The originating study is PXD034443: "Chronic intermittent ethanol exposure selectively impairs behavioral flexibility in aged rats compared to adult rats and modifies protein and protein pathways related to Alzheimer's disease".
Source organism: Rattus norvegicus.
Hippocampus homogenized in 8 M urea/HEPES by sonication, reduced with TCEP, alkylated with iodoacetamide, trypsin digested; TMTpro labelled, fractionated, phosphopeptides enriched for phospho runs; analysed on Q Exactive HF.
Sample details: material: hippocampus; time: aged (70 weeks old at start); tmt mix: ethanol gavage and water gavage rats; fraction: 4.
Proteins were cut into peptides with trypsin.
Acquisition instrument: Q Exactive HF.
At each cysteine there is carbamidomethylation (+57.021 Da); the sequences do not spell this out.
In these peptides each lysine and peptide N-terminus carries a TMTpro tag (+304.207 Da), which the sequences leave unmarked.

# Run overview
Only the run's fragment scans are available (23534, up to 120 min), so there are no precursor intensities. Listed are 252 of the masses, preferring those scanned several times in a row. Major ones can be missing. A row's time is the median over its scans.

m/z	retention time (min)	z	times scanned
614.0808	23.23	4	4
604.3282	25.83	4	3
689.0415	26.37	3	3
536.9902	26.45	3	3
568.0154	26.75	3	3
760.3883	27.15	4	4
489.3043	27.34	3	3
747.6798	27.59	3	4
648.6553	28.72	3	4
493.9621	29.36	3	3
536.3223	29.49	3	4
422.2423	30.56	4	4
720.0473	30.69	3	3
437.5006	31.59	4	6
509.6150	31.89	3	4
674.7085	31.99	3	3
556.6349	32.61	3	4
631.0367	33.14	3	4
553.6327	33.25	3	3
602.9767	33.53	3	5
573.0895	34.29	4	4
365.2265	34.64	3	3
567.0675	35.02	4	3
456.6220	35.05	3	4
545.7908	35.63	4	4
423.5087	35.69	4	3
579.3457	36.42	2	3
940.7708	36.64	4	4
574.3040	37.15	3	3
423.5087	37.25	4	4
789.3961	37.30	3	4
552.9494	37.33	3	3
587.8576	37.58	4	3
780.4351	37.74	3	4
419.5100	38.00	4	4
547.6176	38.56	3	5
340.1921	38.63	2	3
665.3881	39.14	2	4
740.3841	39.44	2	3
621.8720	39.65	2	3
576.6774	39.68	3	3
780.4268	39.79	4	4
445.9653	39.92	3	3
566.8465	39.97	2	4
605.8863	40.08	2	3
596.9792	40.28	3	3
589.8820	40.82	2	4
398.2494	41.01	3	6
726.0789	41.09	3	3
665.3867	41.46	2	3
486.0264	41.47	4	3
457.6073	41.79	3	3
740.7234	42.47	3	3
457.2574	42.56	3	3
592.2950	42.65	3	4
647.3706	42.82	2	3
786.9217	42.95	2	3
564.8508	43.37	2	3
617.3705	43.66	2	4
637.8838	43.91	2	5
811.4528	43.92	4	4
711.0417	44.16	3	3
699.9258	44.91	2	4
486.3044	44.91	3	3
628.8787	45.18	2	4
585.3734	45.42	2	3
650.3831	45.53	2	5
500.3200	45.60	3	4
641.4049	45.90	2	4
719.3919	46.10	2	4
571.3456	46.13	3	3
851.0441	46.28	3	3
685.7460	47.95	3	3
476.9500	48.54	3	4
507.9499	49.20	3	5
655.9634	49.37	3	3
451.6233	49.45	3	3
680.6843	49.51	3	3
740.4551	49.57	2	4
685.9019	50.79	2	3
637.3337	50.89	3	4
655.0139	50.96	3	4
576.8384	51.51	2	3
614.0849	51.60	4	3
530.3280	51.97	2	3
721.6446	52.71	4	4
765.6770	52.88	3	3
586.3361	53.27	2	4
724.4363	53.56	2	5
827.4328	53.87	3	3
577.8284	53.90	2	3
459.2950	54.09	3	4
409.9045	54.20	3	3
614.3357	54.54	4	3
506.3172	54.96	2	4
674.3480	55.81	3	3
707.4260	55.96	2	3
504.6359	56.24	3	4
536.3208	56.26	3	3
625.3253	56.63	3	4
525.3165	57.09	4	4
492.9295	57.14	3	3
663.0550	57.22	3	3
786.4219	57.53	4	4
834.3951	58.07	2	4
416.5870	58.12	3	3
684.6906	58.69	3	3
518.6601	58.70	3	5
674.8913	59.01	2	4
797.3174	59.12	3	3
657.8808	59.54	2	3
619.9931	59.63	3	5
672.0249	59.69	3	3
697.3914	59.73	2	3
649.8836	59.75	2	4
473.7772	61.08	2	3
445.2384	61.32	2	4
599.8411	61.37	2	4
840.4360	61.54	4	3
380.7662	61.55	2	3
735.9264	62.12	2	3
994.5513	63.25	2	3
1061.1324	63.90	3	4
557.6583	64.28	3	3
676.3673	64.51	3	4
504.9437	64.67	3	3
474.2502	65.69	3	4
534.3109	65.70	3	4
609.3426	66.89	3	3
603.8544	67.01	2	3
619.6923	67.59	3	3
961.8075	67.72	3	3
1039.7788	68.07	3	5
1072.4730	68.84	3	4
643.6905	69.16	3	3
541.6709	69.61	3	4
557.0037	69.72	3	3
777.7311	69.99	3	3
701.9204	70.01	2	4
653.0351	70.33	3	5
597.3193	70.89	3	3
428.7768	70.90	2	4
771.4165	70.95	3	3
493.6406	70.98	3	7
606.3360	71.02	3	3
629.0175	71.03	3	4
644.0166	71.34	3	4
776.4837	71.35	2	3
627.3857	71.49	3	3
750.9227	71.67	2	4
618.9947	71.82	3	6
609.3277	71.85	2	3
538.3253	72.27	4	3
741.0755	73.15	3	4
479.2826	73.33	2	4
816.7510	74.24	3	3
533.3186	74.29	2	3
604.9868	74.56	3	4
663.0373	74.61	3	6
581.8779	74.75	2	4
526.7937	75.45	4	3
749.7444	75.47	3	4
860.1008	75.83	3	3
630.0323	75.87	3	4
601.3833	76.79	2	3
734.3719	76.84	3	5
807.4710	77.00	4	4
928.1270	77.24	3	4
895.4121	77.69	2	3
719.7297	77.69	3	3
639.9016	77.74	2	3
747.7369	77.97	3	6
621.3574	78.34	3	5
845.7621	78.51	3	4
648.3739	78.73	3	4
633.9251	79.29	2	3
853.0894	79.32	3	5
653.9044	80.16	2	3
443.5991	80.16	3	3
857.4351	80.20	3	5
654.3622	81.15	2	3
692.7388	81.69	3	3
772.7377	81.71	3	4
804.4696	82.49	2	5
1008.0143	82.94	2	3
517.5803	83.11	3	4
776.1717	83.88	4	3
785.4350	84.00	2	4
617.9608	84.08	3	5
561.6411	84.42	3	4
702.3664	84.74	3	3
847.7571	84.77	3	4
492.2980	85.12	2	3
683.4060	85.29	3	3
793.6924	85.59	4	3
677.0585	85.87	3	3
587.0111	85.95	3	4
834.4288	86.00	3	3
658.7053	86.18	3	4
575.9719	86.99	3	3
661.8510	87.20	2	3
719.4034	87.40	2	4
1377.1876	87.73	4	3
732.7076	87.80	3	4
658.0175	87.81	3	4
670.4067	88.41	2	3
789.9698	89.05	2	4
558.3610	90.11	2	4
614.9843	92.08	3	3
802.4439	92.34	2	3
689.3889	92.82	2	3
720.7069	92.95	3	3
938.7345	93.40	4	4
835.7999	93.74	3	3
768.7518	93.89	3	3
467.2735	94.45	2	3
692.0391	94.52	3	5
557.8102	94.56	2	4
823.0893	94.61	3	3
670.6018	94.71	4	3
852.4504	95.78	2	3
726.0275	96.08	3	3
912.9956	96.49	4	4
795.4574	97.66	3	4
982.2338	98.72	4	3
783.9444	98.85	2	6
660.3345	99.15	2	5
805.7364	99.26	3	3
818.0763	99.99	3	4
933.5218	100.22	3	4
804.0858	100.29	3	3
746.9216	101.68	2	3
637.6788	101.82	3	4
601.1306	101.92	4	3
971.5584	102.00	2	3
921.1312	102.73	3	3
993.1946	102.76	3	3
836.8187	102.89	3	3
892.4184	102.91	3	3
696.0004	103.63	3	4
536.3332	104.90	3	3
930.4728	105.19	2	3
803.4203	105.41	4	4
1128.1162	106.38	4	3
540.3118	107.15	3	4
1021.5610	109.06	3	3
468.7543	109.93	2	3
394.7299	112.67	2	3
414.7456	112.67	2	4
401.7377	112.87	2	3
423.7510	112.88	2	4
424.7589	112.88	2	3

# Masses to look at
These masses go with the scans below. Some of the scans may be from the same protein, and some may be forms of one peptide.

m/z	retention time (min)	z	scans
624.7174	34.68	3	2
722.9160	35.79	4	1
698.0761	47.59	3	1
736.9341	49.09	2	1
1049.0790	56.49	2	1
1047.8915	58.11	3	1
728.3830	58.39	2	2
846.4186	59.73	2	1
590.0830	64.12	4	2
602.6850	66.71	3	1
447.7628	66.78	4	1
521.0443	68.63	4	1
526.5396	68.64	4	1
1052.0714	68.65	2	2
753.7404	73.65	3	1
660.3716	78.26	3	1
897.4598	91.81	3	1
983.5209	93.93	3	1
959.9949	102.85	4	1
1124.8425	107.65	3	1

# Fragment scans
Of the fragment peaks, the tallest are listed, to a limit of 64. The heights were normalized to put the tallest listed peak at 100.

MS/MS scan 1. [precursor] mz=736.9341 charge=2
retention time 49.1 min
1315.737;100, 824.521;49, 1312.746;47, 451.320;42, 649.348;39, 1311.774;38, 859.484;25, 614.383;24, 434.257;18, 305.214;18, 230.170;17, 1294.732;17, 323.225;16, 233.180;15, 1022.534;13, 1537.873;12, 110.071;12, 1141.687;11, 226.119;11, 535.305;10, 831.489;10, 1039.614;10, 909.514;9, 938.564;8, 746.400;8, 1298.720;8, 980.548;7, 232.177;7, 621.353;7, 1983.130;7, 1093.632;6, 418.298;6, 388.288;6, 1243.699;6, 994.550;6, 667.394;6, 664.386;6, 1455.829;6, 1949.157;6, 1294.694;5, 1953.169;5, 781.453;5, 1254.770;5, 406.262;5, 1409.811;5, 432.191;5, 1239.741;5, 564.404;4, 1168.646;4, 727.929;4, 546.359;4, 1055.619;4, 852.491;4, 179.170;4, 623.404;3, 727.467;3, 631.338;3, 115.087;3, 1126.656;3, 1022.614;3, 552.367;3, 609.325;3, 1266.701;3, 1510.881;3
Best candidate: ETNPLYK (0.99)
From: Elongator complex protein 4 (Elp4, F1M086)
Peak labels:
mz,ion
451.320,y_1
614.383,y_2
727.467,y_3
824.521,y_4
938.564,y_5
1039.614,y_6
434.257,b_1
535.305,b_2
649.348,b_3
746.400,b_4
859.484,b_5
631.338,b_3-18
406.262,a_1
621.353,a_3
831.489,a_5
727.929,parent-18(2+)
305.214,whole tag

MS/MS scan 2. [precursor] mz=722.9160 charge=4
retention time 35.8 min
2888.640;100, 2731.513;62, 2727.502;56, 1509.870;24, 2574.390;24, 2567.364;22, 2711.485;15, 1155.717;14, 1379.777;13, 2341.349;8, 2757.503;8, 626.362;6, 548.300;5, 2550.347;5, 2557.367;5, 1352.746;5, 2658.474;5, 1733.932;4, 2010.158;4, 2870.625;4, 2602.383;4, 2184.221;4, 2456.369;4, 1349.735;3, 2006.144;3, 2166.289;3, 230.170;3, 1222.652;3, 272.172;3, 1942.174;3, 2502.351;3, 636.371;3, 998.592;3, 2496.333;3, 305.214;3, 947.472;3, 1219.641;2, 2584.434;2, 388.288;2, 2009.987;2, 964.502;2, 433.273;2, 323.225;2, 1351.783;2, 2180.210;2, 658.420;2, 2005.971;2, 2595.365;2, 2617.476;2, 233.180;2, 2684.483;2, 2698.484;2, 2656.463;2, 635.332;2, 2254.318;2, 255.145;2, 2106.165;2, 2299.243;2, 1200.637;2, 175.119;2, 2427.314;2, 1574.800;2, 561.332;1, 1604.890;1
Best candidate: QDSSPQKPQEPKPTGVPR (0.99)
From: Nicotinamide-nucleotide adenylyltransferase (Nmnat1, A0A8I6ANE3)
Peak labels:
mz,ion
175.119,y_1
272.172,y_2
626.362,y_6
1155.717,y_8
1509.870,y_11
1942.174,y_12
2254.318,y_15
2341.349,y_16
2456.369,y_17
433.273,b_1
548.300,b_2
635.332,b_3
947.472,b_6
1379.777,b_7
1604.890,b_9
1733.932,b_10
2617.476,b_16
255.145,y_2-17
1351.783,a_7
2888.640,parent
658.420,internal PQK
305.214,whole tag

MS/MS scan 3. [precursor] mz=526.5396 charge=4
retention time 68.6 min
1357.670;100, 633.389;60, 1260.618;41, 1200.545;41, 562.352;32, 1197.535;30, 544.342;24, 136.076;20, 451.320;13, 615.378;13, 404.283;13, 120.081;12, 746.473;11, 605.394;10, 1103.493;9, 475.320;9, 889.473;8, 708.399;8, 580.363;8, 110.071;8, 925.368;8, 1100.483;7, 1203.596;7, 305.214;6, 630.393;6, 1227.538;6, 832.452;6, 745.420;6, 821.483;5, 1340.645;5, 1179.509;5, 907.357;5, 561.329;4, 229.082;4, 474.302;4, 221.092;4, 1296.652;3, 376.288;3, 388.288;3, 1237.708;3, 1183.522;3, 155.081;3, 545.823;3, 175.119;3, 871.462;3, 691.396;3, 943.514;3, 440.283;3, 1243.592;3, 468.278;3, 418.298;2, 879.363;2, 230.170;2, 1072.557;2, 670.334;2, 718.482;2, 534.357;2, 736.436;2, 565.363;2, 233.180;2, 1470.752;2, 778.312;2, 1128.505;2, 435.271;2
Best candidate: VASALPGMENVQEK with a sodium ion in place of a proton (+21.982 Da) (unlocalised) (0.90)
From: Ras-related protein Rab-6B (Rab6b, A0A0G2JT78)
Peak labels:
mz,ion
451.320,y_1
580.363,y_2
1072.557,y_6
1203.596,y_7
1260.618,y_8
1357.670,y_9
1470.752,y_10
404.283,b_1
475.320,b_2
562.352,b_3
633.389,b_4
746.473,b_5
1296.652,b_10
691.396,y_3-17
1243.592,y_8-17
1340.645,y_9-17
670.334,y_9-18(2+)
544.342,b_3-18
615.378,b_4-18
376.288,a_1
534.357,a_3
605.394,a_4
718.482,a_5
155.081,internal PG
305.214,whole tag

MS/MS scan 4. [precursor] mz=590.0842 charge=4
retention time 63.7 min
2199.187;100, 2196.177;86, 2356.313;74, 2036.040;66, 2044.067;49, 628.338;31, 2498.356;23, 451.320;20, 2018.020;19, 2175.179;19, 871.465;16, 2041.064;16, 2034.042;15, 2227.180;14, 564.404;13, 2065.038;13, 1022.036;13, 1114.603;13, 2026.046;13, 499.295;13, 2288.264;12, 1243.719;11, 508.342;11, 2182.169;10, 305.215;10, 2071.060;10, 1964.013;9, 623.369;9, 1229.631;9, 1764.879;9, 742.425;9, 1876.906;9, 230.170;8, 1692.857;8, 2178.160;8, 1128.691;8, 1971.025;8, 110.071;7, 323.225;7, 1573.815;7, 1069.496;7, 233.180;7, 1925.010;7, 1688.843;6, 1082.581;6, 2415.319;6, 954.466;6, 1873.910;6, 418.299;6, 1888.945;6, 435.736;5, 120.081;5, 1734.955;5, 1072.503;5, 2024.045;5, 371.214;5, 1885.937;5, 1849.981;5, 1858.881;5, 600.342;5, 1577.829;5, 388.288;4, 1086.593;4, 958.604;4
Best candidate: LYKDDQLLDDGK with a sodium ion in place of a proton (+21.982 Da) (unlocalised) (0.40)
From: Elongin-B (Elob, P62870), if the peptide is right
Peak labels:
mz,ion
451.320,y_1
508.342,y_2
623.369,y_3
1114.603,y_7
1229.631,y_8
418.299,b_1
1128.691,b_4
1243.719,b_5
1734.955,b_9
1849.981,b_10
305.215,whole tag

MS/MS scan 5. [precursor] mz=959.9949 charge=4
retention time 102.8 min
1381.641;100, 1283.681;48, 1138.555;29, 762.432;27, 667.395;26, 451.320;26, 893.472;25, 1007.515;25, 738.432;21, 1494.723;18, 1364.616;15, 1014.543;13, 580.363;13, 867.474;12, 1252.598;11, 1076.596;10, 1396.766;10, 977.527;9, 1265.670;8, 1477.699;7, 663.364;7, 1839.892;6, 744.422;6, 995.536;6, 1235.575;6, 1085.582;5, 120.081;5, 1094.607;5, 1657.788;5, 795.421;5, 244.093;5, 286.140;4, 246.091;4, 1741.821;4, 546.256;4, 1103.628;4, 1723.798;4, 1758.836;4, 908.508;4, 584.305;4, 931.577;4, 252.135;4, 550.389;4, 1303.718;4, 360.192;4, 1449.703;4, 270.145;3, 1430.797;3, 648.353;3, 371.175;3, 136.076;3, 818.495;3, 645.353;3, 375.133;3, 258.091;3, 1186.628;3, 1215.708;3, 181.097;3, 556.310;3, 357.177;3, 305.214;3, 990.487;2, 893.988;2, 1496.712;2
Best candidate: PSSSVMNMNEIYTVLGQGEVLPTAFEASEK (0.98)
From: Tubulointerstitial nephritis antigen-like (Tinagl1, Q9EQT5)
Peak labels:
mz,ion
451.320,y_1
580.363,y_2
667.395,y_3
738.432,y_4
867.474,y_5
1014.543,y_6
1085.582,y_7
1186.628,y_8
1283.681,y_9
1396.766,y_10
663.364,b_4
762.432,b_5
893.472,b_6
1007.515,b_7
1138.555,b_8
1252.598,b_9
1381.641,b_10
1494.723,b_11
1657.788,b_12
1758.836,b_13
1265.670,y_9-18
645.353,b_4-18
744.422,b_5-18
990.487,b_7-17
1235.575,b_9-17
1364.616,b_10-17
1477.699,b_11-17
1741.821,b_13-17
1839.892,b_14-18
244.093,internal NE
246.091,internal MN
252.135,internal PTA-18
270.145,internal PTA
286.140,internal GEV
357.177,internal NEI
375.133,internal MNE
546.256,internal PTAFE
120.081,imm(F)
136.076,imm(Y)
305.214,whole tag

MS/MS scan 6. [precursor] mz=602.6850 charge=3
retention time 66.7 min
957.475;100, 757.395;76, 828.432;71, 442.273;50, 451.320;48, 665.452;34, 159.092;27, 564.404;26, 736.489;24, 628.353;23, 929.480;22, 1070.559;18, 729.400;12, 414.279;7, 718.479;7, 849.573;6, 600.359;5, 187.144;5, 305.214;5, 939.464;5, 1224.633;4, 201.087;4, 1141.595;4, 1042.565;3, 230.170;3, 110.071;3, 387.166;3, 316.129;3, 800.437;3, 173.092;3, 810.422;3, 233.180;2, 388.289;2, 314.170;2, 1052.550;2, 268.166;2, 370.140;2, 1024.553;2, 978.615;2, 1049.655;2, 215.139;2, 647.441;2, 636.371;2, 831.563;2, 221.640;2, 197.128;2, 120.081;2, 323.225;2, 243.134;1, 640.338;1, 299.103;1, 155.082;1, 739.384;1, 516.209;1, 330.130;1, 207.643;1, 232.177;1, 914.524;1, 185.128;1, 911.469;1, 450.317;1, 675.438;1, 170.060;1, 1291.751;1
Best candidate: HWEAELATLK (0.99)
From: Homer protein homolog 1 (Homer1, Q9Z214)
Peak labels:
mz,ion
451.320,y_1
564.404,y_2
665.452,y_3
736.489,y_4
849.573,y_5
978.615,y_6
1049.655,y_7
442.273,b_1
221.640,b_1(2+)
628.353,b_2
757.395,b_3
828.432,b_4
957.475,b_5
1070.559,b_6
1141.595,b_7
647.441,y_3-18
718.479,y_4-18
831.563,y_5-18
739.384,b_3-18
810.422,b_4-18
939.464,b_5-18
1052.550,b_6-18
1224.633,b_8-18
414.279,a_1
600.359,a_2
729.400,a_3
800.437,a_4
929.480,a_5
1042.565,a_6
155.082,internal AT-18
173.092,internal AT
185.128,internal LA
187.144,internal TL-28
197.128,internal TL-18
201.087,internal EA
215.139,internal TL
243.134,internal EL
314.170,internal AEL
316.129,internal WE
330.130,internal EAE
387.166,internal WEA
516.209,internal WEAE
110.071,imm(H)
159.092,imm(W)
305.214,whole tag

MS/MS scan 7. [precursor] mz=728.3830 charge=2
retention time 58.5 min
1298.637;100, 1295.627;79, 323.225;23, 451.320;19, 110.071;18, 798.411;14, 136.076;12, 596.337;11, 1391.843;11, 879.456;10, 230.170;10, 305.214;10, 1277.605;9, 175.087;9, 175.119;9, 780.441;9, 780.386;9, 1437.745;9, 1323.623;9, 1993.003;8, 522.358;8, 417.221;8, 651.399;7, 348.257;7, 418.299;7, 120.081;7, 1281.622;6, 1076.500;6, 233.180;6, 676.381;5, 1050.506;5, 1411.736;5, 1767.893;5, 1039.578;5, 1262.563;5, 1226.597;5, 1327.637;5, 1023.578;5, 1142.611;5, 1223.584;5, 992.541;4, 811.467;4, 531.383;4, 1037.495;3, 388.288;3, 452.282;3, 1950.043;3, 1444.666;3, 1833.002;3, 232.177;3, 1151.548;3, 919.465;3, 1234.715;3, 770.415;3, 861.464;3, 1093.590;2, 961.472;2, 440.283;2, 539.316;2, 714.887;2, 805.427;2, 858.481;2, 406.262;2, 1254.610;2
Best candidate: TMNEVITGMR (0.90)
From: ATP-binding cassette subfamily C member 4 (Abcc4, F1M3J4)
Peak labels:
mz,ion
175.119,y_1
676.381,y_6
805.427,y_7
919.465,y_8
1050.506,y_9
406.262,b_1
780.386,b_4
879.456,b_5
992.541,b_6
1093.590,b_7
305.214,whole tag

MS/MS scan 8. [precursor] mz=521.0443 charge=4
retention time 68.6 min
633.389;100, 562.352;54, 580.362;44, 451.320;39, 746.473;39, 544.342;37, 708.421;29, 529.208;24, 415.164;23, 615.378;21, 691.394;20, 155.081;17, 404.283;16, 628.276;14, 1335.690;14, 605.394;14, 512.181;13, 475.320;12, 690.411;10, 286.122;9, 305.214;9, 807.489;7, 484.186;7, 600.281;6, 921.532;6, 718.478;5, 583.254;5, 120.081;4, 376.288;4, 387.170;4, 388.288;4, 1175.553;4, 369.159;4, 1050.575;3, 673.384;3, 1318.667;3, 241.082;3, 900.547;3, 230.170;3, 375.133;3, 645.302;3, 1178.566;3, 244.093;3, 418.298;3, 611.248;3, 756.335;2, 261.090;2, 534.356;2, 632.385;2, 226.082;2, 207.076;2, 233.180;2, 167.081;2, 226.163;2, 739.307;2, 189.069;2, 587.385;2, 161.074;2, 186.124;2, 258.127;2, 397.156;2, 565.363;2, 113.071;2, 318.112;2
Compared with scan 3, this peptide measures about 21.98 Da lighter. Shared peaks include scan 3's b_1, b_2, b_3, b_4, b_5, y_1 and y_2. Moved by the same mass: that scan's y_6 to 1050.575, y_9 to 1335.690.
Best candidate: VASALPGMENVQEK (0.99)
From: Ras-related protein Rab-6B (Rab6b, A0A0G2JT78)
Peak labels:
mz,ion
451.320,y_1
226.163,y_1(2+)
580.362,y_2
708.421,y_3
807.489,y_4
921.532,y_5
1050.575,y_6
1335.690,y_9
404.283,b_1
475.320,b_2
562.352,b_3
633.389,b_4
746.473,b_5
900.547,b_7
690.411,y_3-18
691.394,y_3-17
1318.667,y_9-17
544.342,b_3-18
615.378,b_4-18
376.288,a_1
534.356,a_3
605.394,a_4
718.478,a_5
155.081,internal PG
161.074,internal GM-28
189.069,internal GM
226.082,internal EN-18
244.093,internal EN
261.090,internal ME
286.122,internal PGM
318.112,internal GME
375.133,internal MEN
415.164,internal PGME
529.208,internal PGMEN
628.276,internal PGMENV
305.214,whole tag

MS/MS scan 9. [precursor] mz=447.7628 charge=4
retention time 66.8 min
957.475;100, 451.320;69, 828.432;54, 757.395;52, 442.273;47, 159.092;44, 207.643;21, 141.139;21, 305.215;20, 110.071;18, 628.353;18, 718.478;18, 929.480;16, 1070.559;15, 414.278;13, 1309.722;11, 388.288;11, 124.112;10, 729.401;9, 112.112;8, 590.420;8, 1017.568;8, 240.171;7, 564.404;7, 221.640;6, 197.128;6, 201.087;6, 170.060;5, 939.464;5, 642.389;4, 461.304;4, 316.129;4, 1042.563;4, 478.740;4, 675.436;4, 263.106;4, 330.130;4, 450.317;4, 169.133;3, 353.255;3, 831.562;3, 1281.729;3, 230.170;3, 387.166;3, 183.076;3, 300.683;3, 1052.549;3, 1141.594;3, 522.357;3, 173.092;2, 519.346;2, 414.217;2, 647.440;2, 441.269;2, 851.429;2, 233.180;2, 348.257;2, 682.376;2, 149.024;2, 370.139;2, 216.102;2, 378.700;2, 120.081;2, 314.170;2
Relative to scan 6, the neutral mass is about 18.01 Da lighter. The peaks in common include scan 6's b_2, b_3, b_4, b_5, b_6, b_7, y_1 and y_2. Moved by the same mass: that scan's y_3 to 647.440, y_4 to 718.478, y_5 to 831.562.
Best candidate: HWEAELAT(-h2o)LK (0.90)
From: Homer protein homolog 1 (Homer1, Q9Z214)
Peak labels:
mz,ion
451.320,y_1
564.404,y_2
647.440,y_3
718.478,y_4
831.562,y_5
442.273,b_1
221.640,b_1(2+)
628.353,b_2
757.395,b_3
828.432,b_4
957.475,b_5
1070.559,b_6
1141.594,b_7
939.464,b_5-18
1052.549,b_6-18
414.278,a_1
729.401,a_3
929.480,a_5
1042.563,a_6
169.133,internal T(-h2o)L-28
173.092,internal EA-28
183.076,internal EA-18
197.128,internal T(-h2o)L
201.087,internal EA
314.170,internal AEL
316.129,internal WE
330.130,internal EAE
387.166,internal WEA
110.071,imm(H)
159.092,imm(W)
305.215,whole tag

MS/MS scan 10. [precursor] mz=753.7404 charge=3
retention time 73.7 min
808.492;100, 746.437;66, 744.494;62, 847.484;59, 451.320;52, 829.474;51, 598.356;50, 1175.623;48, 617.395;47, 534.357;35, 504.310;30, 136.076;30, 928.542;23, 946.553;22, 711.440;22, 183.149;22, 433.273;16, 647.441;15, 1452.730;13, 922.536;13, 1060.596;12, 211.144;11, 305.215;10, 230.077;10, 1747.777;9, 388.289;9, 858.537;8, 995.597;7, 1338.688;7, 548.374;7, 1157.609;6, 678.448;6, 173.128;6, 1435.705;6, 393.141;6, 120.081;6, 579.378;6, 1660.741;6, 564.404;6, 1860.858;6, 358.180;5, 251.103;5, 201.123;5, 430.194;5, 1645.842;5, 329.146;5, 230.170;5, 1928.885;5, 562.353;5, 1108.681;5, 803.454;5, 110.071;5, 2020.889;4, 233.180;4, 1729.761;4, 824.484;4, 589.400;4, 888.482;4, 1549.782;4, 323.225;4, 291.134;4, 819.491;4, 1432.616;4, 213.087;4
Best candidate: none found

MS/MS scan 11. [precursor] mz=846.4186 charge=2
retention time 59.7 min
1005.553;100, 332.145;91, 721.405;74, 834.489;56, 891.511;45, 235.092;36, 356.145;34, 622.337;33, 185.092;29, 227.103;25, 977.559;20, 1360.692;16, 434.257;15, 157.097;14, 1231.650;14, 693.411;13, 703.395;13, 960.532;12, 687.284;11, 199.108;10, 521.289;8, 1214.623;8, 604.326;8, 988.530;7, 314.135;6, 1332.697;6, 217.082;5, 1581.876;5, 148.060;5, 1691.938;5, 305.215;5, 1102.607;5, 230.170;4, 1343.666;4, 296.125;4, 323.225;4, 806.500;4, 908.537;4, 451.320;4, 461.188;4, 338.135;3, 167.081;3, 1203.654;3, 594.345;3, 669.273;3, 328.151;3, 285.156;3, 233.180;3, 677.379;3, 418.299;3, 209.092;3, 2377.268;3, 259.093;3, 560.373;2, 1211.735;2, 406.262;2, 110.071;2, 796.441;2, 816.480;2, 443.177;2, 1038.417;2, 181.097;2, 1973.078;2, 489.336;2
Best candidate: ESTVLGNPEEPSE (0.99)
From: Rab proteins geranylgeranyltransferase component A 1 (Chm, P37727)
Peak labels:
mz,ion
148.060,y_1
235.092,y_2
332.145,y_3
461.188,y_4
687.284,y_6
434.257,b_1
521.289,b_2
622.337,b_3
721.405,b_4
834.489,b_5
891.511,b_6
1005.553,b_7
1102.607,b_8
1231.650,b_9
1360.692,b_10
217.082,y_2-18
314.135,y_3-18
443.177,y_4-18
669.273,y_6-18
604.326,b_3-18
703.395,b_4-18
816.480,b_5-18
988.530,b_7-17
1214.623,b_9-17
1343.666,b_10-17
406.262,a_1
594.345,a_3
693.411,a_4
806.500,a_5
977.559,a_7
1203.654,a_9
1332.697,a_10
157.097,internal PS-28
167.081,internal PS-18
185.092,internal PS
199.108,internal PE-28
209.092,internal PE-18
227.103,internal PE
259.093,internal EE
285.156,internal LGN
338.135,internal PEE-18
356.145,internal PEE
305.215,whole tag

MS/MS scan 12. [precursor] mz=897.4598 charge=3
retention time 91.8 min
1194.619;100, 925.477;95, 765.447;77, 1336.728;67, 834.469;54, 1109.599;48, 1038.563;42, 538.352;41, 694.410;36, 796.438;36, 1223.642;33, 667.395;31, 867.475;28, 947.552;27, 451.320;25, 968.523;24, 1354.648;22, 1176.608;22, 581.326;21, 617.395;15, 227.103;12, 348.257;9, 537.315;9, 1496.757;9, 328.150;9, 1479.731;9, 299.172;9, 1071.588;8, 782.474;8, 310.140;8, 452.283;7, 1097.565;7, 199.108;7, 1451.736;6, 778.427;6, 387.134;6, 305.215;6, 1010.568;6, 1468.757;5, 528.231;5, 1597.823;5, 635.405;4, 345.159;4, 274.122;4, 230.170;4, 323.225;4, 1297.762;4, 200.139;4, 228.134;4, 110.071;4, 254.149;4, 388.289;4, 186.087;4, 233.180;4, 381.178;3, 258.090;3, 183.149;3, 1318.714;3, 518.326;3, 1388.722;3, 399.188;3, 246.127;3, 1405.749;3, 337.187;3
Best candidate: FELACLANLCPETAEESK (0.99)
From: RNA polymerase II subunit D (Polr2d, D4A259)
Peak labels:
mz,ion
451.320,y_1
538.352,y_2
667.395,y_3
796.438,y_4
867.475,y_5
968.523,y_6
1097.565,y_7
1194.619,y_8
1354.648,y_9
452.283,b_1
581.326,b_2
694.410,b_3
765.447,b_4
925.477,b_5
1038.563,b_6
1109.599,b_7
1223.642,b_8
1336.728,b_9
1496.757,b_10
778.427,y_4-18
1176.608,y_8-18
1318.714,b_9-18
1479.731,b_10-17
1010.568,a_6
1468.757,a_10
186.087,internal AN
199.108,internal PE-28
200.139,internal NL-28
227.103,internal PE
228.134,internal NL
246.127,internal CL-28
258.090,internal CP
274.122,internal CL
299.172,internal LAN
310.140,internal PET-18
328.150,internal PET
345.159,internal LAC
387.134,internal CPE
399.188,internal PETA
528.231,internal PETAE
305.215,whole tag

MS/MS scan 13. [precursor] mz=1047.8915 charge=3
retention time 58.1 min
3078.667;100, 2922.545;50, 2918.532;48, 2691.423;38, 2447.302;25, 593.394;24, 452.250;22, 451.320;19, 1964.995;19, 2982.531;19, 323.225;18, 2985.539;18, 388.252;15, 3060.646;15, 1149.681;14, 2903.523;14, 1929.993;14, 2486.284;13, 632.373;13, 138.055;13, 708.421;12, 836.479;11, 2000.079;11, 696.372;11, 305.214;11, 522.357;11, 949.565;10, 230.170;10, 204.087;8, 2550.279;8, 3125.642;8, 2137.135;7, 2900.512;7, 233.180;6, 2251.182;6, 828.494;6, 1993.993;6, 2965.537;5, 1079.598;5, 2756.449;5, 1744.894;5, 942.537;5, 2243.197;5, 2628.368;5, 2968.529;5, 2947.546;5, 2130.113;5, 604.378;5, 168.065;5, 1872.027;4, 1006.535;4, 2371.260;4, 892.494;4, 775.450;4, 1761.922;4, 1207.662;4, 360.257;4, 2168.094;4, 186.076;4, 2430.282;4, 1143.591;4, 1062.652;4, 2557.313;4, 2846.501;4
Best candidate: unassigned

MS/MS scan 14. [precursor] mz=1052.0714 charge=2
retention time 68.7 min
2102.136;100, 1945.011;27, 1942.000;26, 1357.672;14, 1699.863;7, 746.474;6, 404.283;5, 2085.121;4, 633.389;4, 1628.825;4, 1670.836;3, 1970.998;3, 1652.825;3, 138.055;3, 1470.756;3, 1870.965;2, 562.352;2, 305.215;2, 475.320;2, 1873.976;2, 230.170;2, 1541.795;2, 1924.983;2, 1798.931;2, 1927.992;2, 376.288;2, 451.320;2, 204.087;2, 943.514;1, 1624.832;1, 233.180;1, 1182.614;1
The same neutral mass as scan 3, at another charge and at about the same time. Shared peaks include that scan's b_1, b_2, b_3, b_4, b_5, y_1, y_9 and y_10.
Best candidate: VASALPGMENVQEK, carrying a sodium ion in place of a proton (+21.982 Da) at an undetermined site (0.90)
From: Ras-related protein Rab-6B (Rab6b, A0A0G2JT78)
Peak labels:
mz,ion
451.320,y_1
1357.672,y_9
1470.756,y_10
1541.795,y_11
1628.825,y_12
1699.863,y_13
404.283,b_1
475.320,b_2
562.352,b_3
633.389,b_4
746.474,b_5
1182.614,b_9
1652.825,b_13
376.288,a_1
1624.832,a_13
305.215,whole tag

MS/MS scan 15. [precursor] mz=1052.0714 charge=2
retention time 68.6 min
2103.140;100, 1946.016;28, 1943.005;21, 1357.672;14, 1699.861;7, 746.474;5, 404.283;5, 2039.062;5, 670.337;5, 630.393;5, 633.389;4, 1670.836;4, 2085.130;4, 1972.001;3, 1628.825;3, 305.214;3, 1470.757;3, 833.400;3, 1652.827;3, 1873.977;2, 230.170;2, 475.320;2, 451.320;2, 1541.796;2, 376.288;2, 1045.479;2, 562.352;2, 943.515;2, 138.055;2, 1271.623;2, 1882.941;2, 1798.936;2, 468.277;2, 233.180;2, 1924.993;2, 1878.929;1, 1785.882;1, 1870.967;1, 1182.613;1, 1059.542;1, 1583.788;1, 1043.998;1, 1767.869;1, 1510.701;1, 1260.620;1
Same precursor as scan 14 and at about the same time. The peaks in common include that scan's b_9, b_13, y_1, y_9, y_10, y_11, y_12 and y_13.
Best candidate: VASALPGMENVQEK plus a sodium ion in place of a proton (+21.982 Da), site not determined (0.90)
From: Ras-related protein Rab-6B (Rab6b, A0A0G2JT78)
Peak labels:
mz,ion
451.320,y_1
1260.620,y_8
1357.672,y_9
1470.757,y_10
1541.796,y_11
1628.825,y_12
1699.861,y_13
404.283,b_1
475.320,b_2
562.352,b_3
633.389,b_4
746.474,b_5
1182.613,b_9
1652.827,b_13
670.337,y_9-18(2+)
376.288,a_1
2103.140,parent
305.214,whole tag

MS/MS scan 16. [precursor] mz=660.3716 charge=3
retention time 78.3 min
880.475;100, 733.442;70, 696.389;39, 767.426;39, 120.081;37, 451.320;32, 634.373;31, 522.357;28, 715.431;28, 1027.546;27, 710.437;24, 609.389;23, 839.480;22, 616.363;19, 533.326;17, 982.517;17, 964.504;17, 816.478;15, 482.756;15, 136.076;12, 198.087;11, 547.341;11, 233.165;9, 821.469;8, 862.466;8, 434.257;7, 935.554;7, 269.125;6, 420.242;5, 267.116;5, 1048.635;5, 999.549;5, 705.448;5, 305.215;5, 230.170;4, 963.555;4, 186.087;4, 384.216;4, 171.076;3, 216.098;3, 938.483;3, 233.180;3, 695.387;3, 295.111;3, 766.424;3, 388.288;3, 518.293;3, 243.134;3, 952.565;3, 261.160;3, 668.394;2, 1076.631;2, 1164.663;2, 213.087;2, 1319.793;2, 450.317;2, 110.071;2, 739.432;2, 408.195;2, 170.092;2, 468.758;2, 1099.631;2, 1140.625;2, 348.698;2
Best candidate: ELSVM(ox)FIETSAK (0.99)
From: Ras-related protein Rab-6B (Rab6b, A0A0G2JT78)
Peak labels:
mz,ion
451.320,y_1
522.357,y_2
609.389,y_3
710.437,y_4
839.480,y_5
420.242,y_5(2+)
952.565,y_6
1099.631,y_7
434.257,b_1
547.341,b_2
634.373,b_3
733.442,b_4
880.475,b_5
1027.546,b_6
1140.625,b_7
821.469,y_5-18
616.363,b_3-18
715.431,b_4-18
816.478,b_5-64
862.466,b_5-18
1076.631,b_7-64
705.448,a_4
999.549,a_6
233.165,internal FI-28
243.134,internal IE
261.160,internal FI
267.116,internal M(ox)F-28
295.111,internal M(ox)F
408.195,internal M(ox)FI
120.081,imm(F)
305.215,whole tag

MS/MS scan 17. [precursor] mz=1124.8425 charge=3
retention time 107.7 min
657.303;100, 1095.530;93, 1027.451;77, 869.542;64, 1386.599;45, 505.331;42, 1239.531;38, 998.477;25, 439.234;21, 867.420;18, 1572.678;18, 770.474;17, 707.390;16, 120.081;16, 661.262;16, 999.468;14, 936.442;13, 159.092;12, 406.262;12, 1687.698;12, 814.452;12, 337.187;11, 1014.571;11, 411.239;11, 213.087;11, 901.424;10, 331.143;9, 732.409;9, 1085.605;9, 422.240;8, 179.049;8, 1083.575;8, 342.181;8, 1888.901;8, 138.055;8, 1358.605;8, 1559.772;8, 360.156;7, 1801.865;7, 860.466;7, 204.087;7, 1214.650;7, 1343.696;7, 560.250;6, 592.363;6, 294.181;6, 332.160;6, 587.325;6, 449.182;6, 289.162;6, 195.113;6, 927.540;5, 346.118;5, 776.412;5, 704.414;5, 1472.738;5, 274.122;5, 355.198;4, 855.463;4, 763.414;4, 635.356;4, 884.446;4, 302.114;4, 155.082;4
Best candidate: TVSDCCPDFWDFCLGIPPPFPPVQGC (0.99)
From: Tubulointerstitial nephritis antigen-like (Tinagl1, Q9EQT5)
Peak labels:
mz,ion
179.049,y_1
560.250,y_5
657.303,y_6
901.424,y_8
998.477,y_9
1095.530,y_10
406.262,b_1
505.331,b_2
592.363,b_3
707.390,b_4
867.420,b_5
1027.451,b_6
1239.531,b_8
1386.599,b_9
1572.678,b_10
1687.698,b_11
346.118,y_3-18
1358.605,a_9
195.113,internal PP
213.087,internal PD
274.122,internal CL
294.181,internal PPV
302.114,internal WD
331.143,internal CLG
342.181,internal PPF
360.156,internal PDF
422.240,internal PPVQ
439.234,internal PPPF
449.182,internal DFW
635.356,internal PPFPPV
661.262,internal PDFWD
120.081,imm(F)
159.092,imm(W)

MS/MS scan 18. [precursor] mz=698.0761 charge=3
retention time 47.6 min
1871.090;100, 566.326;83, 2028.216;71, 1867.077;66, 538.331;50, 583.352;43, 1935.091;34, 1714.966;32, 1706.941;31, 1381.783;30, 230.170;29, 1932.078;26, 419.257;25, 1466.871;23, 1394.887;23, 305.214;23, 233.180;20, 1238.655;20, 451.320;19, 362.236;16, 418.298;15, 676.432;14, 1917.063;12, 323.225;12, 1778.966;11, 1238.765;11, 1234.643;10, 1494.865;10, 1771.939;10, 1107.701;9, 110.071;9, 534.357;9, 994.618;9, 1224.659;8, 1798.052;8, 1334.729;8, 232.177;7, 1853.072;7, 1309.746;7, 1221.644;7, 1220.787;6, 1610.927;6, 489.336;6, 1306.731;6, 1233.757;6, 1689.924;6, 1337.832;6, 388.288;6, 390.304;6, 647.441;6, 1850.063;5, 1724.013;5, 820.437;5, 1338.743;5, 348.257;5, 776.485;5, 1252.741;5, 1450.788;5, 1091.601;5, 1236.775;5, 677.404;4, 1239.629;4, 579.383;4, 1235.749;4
Best candidate: LASDEKEIM(ox)K (0.90)
From: Tubulointerstitial nephritis antigen-like (Tinagl1, Q9EQT5)
Peak labels:
mz,ion
451.320,y_1
418.298,b_1
489.336,b_2
820.437,b_5
1252.741,b_6
1381.783,b_7
1494.865,b_8
534.357,y_2-64
647.441,y_3-64
776.485,y_4-64
1337.832,y_6-64
1610.927,y_9-64
390.304,a_1
1466.871,a_8
305.214,whole tag

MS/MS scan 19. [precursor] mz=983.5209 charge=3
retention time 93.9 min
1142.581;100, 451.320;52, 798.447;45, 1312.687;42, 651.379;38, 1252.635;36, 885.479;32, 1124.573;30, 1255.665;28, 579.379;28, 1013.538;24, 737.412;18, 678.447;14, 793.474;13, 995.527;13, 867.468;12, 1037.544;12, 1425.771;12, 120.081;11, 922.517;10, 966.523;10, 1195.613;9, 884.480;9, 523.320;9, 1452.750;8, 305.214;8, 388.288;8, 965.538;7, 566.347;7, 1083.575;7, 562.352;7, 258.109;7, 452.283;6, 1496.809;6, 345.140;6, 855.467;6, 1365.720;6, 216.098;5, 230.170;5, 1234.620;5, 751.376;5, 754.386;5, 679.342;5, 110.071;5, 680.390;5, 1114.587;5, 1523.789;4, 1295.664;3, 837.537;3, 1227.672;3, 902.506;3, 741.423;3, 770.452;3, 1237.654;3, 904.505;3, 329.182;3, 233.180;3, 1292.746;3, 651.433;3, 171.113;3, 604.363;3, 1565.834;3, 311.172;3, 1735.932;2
Best candidate: FAQFSQEIGLASLGASDEDVQK (0.99)
From: Tryptophan 5-hydroxylase 2 (Tph2, Q8CGU9)
Peak labels:
mz,ion
451.320,y_1
579.379,y_2
678.447,y_3
793.474,y_4
922.517,y_5
1037.544,y_6
1124.573,y_7
1195.613,y_8
1252.635,y_9
1365.720,y_10
1452.750,y_11
1523.789,y_12
452.283,b_1
523.320,b_2
651.379,b_3
798.447,b_4
885.479,b_5
1013.538,b_6
1142.581,b_7
1255.665,b_8
1312.687,b_9
1425.771,b_10
1496.809,b_11
562.352,y_2-17
904.505,y_5-18
1234.620,y_9-18
867.468,b_5-18
995.527,b_6-18
1237.654,b_8-18
1295.664,b_9-17
1565.834,b_12-18
1735.932,b_14-18
770.452,a_4
1114.587,a_7
1227.672,a_8
171.113,internal IG
216.098,internal SQ
258.109,internal QE
329.182,internal GLAS
345.140,internal SQE
120.081,imm(F)
305.214,whole tag

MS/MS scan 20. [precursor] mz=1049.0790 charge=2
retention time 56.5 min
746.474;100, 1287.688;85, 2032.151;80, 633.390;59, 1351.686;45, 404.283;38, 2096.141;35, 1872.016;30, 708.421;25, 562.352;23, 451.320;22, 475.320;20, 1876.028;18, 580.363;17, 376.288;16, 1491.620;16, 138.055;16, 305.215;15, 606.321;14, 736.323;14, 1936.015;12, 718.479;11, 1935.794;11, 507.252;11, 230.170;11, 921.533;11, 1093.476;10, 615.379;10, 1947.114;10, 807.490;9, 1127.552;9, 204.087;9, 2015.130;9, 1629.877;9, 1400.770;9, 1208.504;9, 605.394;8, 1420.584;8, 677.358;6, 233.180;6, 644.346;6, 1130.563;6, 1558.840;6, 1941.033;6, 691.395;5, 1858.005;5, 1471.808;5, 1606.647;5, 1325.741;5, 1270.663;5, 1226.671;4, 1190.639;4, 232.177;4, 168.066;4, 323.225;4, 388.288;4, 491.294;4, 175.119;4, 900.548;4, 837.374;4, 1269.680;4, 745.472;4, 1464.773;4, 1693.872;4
Relative to scan 8, this peptide measures about 16.00 Da heavier. Shared peaks include that scan's b_4, b_5, b_7, y_1, y_2, y_3, y_4 and y_5. Shifted by that mass: scan 8's y_9 to 1351.686.
Best candidate: VASALPGM(ox)ENVQEK (0.99)
From: Ras-related protein Rab-6B (Rab6b, A0A0G2JT78)
Peak labels:
mz,ion
451.320,y_1
580.363,y_2
708.421,y_3
807.490,y_4
921.533,y_5
1351.686,y_9
1464.773,y_10
1693.872,y_13
404.283,b_1
475.320,b_2
562.352,b_3
633.390,b_4
746.474,b_5
900.548,b_7
691.395,y_3-17
1190.639,y_8-64
1287.688,y_9-64
1400.770,y_10-64
1471.808,y_11-64
1558.840,y_12-64
1629.877,y_13-64
615.379,b_4-18
1226.671,b_10-64
1325.741,b_11-64
376.288,a_1
605.394,a_4
718.479,a_5
305.215,whole tag

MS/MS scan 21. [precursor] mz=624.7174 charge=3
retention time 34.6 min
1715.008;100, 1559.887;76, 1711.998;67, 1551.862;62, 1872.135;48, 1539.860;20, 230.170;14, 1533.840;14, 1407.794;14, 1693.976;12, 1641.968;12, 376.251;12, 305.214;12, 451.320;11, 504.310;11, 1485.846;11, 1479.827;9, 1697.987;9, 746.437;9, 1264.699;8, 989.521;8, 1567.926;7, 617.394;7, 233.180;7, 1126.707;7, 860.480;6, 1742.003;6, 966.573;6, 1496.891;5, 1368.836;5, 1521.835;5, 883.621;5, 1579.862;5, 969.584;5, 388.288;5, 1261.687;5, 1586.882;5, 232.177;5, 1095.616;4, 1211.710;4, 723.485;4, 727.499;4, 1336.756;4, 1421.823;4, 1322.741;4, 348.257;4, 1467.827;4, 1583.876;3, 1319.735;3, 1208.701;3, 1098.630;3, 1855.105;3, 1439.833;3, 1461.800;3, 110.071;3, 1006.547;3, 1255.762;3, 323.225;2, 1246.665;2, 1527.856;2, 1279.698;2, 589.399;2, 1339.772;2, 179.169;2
Best candidate: AQLENEKK (0.90)
From: Radixin (Rdx, Q5PQK5)
Peak labels:
mz,ion
451.320,y_1
883.621,y_2
1126.707,y_4
1368.836,y_6
1496.891,y_7
376.251,b_1
504.310,b_2
617.394,b_3
746.437,b_4
860.480,b_5
989.521,b_6
1421.823,b_7
348.257,a_1
589.399,a_3
1872.135,parent
305.214,whole tag

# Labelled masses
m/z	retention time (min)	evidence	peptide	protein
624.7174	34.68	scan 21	AQLENEKK	Rdx
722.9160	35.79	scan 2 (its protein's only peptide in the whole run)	QDSSPQKPQEPKPTGVPR	Nmnat1 (rests on one peptide)
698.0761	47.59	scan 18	LASDEKEIM(ox)K	Tinagl1
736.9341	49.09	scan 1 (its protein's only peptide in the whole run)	ETNPLYK	Elp4 (rests on one peptide)
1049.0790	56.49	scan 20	VASALPGM(ox)ENVQEK	Rab6b
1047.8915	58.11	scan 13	no label	-
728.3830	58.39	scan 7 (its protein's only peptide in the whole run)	TMNEVITGMR	Abcc4 (rests on one peptide)
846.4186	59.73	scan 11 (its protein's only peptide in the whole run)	ESTVLGNPEEPSE	Chm (rests on one peptide)
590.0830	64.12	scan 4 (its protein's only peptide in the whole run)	LYKDDQLLDDGK with a sodium ion in place of a proton (+21.982 Da); the site is not settled (only a guess)	Elob, if the peptide is right (rests on one peptide)
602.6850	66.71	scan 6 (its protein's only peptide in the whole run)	HWEAELATLK	Homer1 (rests on one peptide)
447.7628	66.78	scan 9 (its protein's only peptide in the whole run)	HWEAELAT(-h2o)LK	Homer1 (rests on one peptide)
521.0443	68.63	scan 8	VASALPGMENVQEK	Rab6b
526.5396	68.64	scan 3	VASALPGMENVQEK with a sodium ion in place of a proton (+21.982 Da); the site is not settled	Rab6b
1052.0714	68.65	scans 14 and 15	VASALPGMENVQEK with a sodium ion in place of a proton (+21.982 Da) (unlocalised)	Rab6b
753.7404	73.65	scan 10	no label	-
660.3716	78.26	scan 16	ELSVM(ox)FIETSAK	Rab6b
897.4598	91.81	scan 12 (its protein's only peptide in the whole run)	FELACLANLCPETAEESK	Polr2d (rests on one peptide)
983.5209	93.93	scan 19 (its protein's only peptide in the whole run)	FAQFSQEIGLASLGASDEDVQK	Tph2 (rests on one peptide)
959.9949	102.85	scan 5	PSSSVMNMNEIYTVLGQGEVLPTAFEASEK	Tinagl1
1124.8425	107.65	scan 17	TVSDCCPDFWDFCLGIPPPFPPVQGC	Tinagl1

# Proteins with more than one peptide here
- Scans 3, 8, 14, 15, 16 and 20: 2 peptides of Ras-related protein Rab-6B (Rab6b, A0A0G2JT78). These scans cover residues 147-158 and 170-183 of its 208 residues.
- Scans 5, 17 and 18: 3 peptides of Tubulointerstitial nephritis antigen-like (Tinagl1, Q9EQT5). These scans cover residues 79-104, 182-211 and 346-355 of its 467 residues.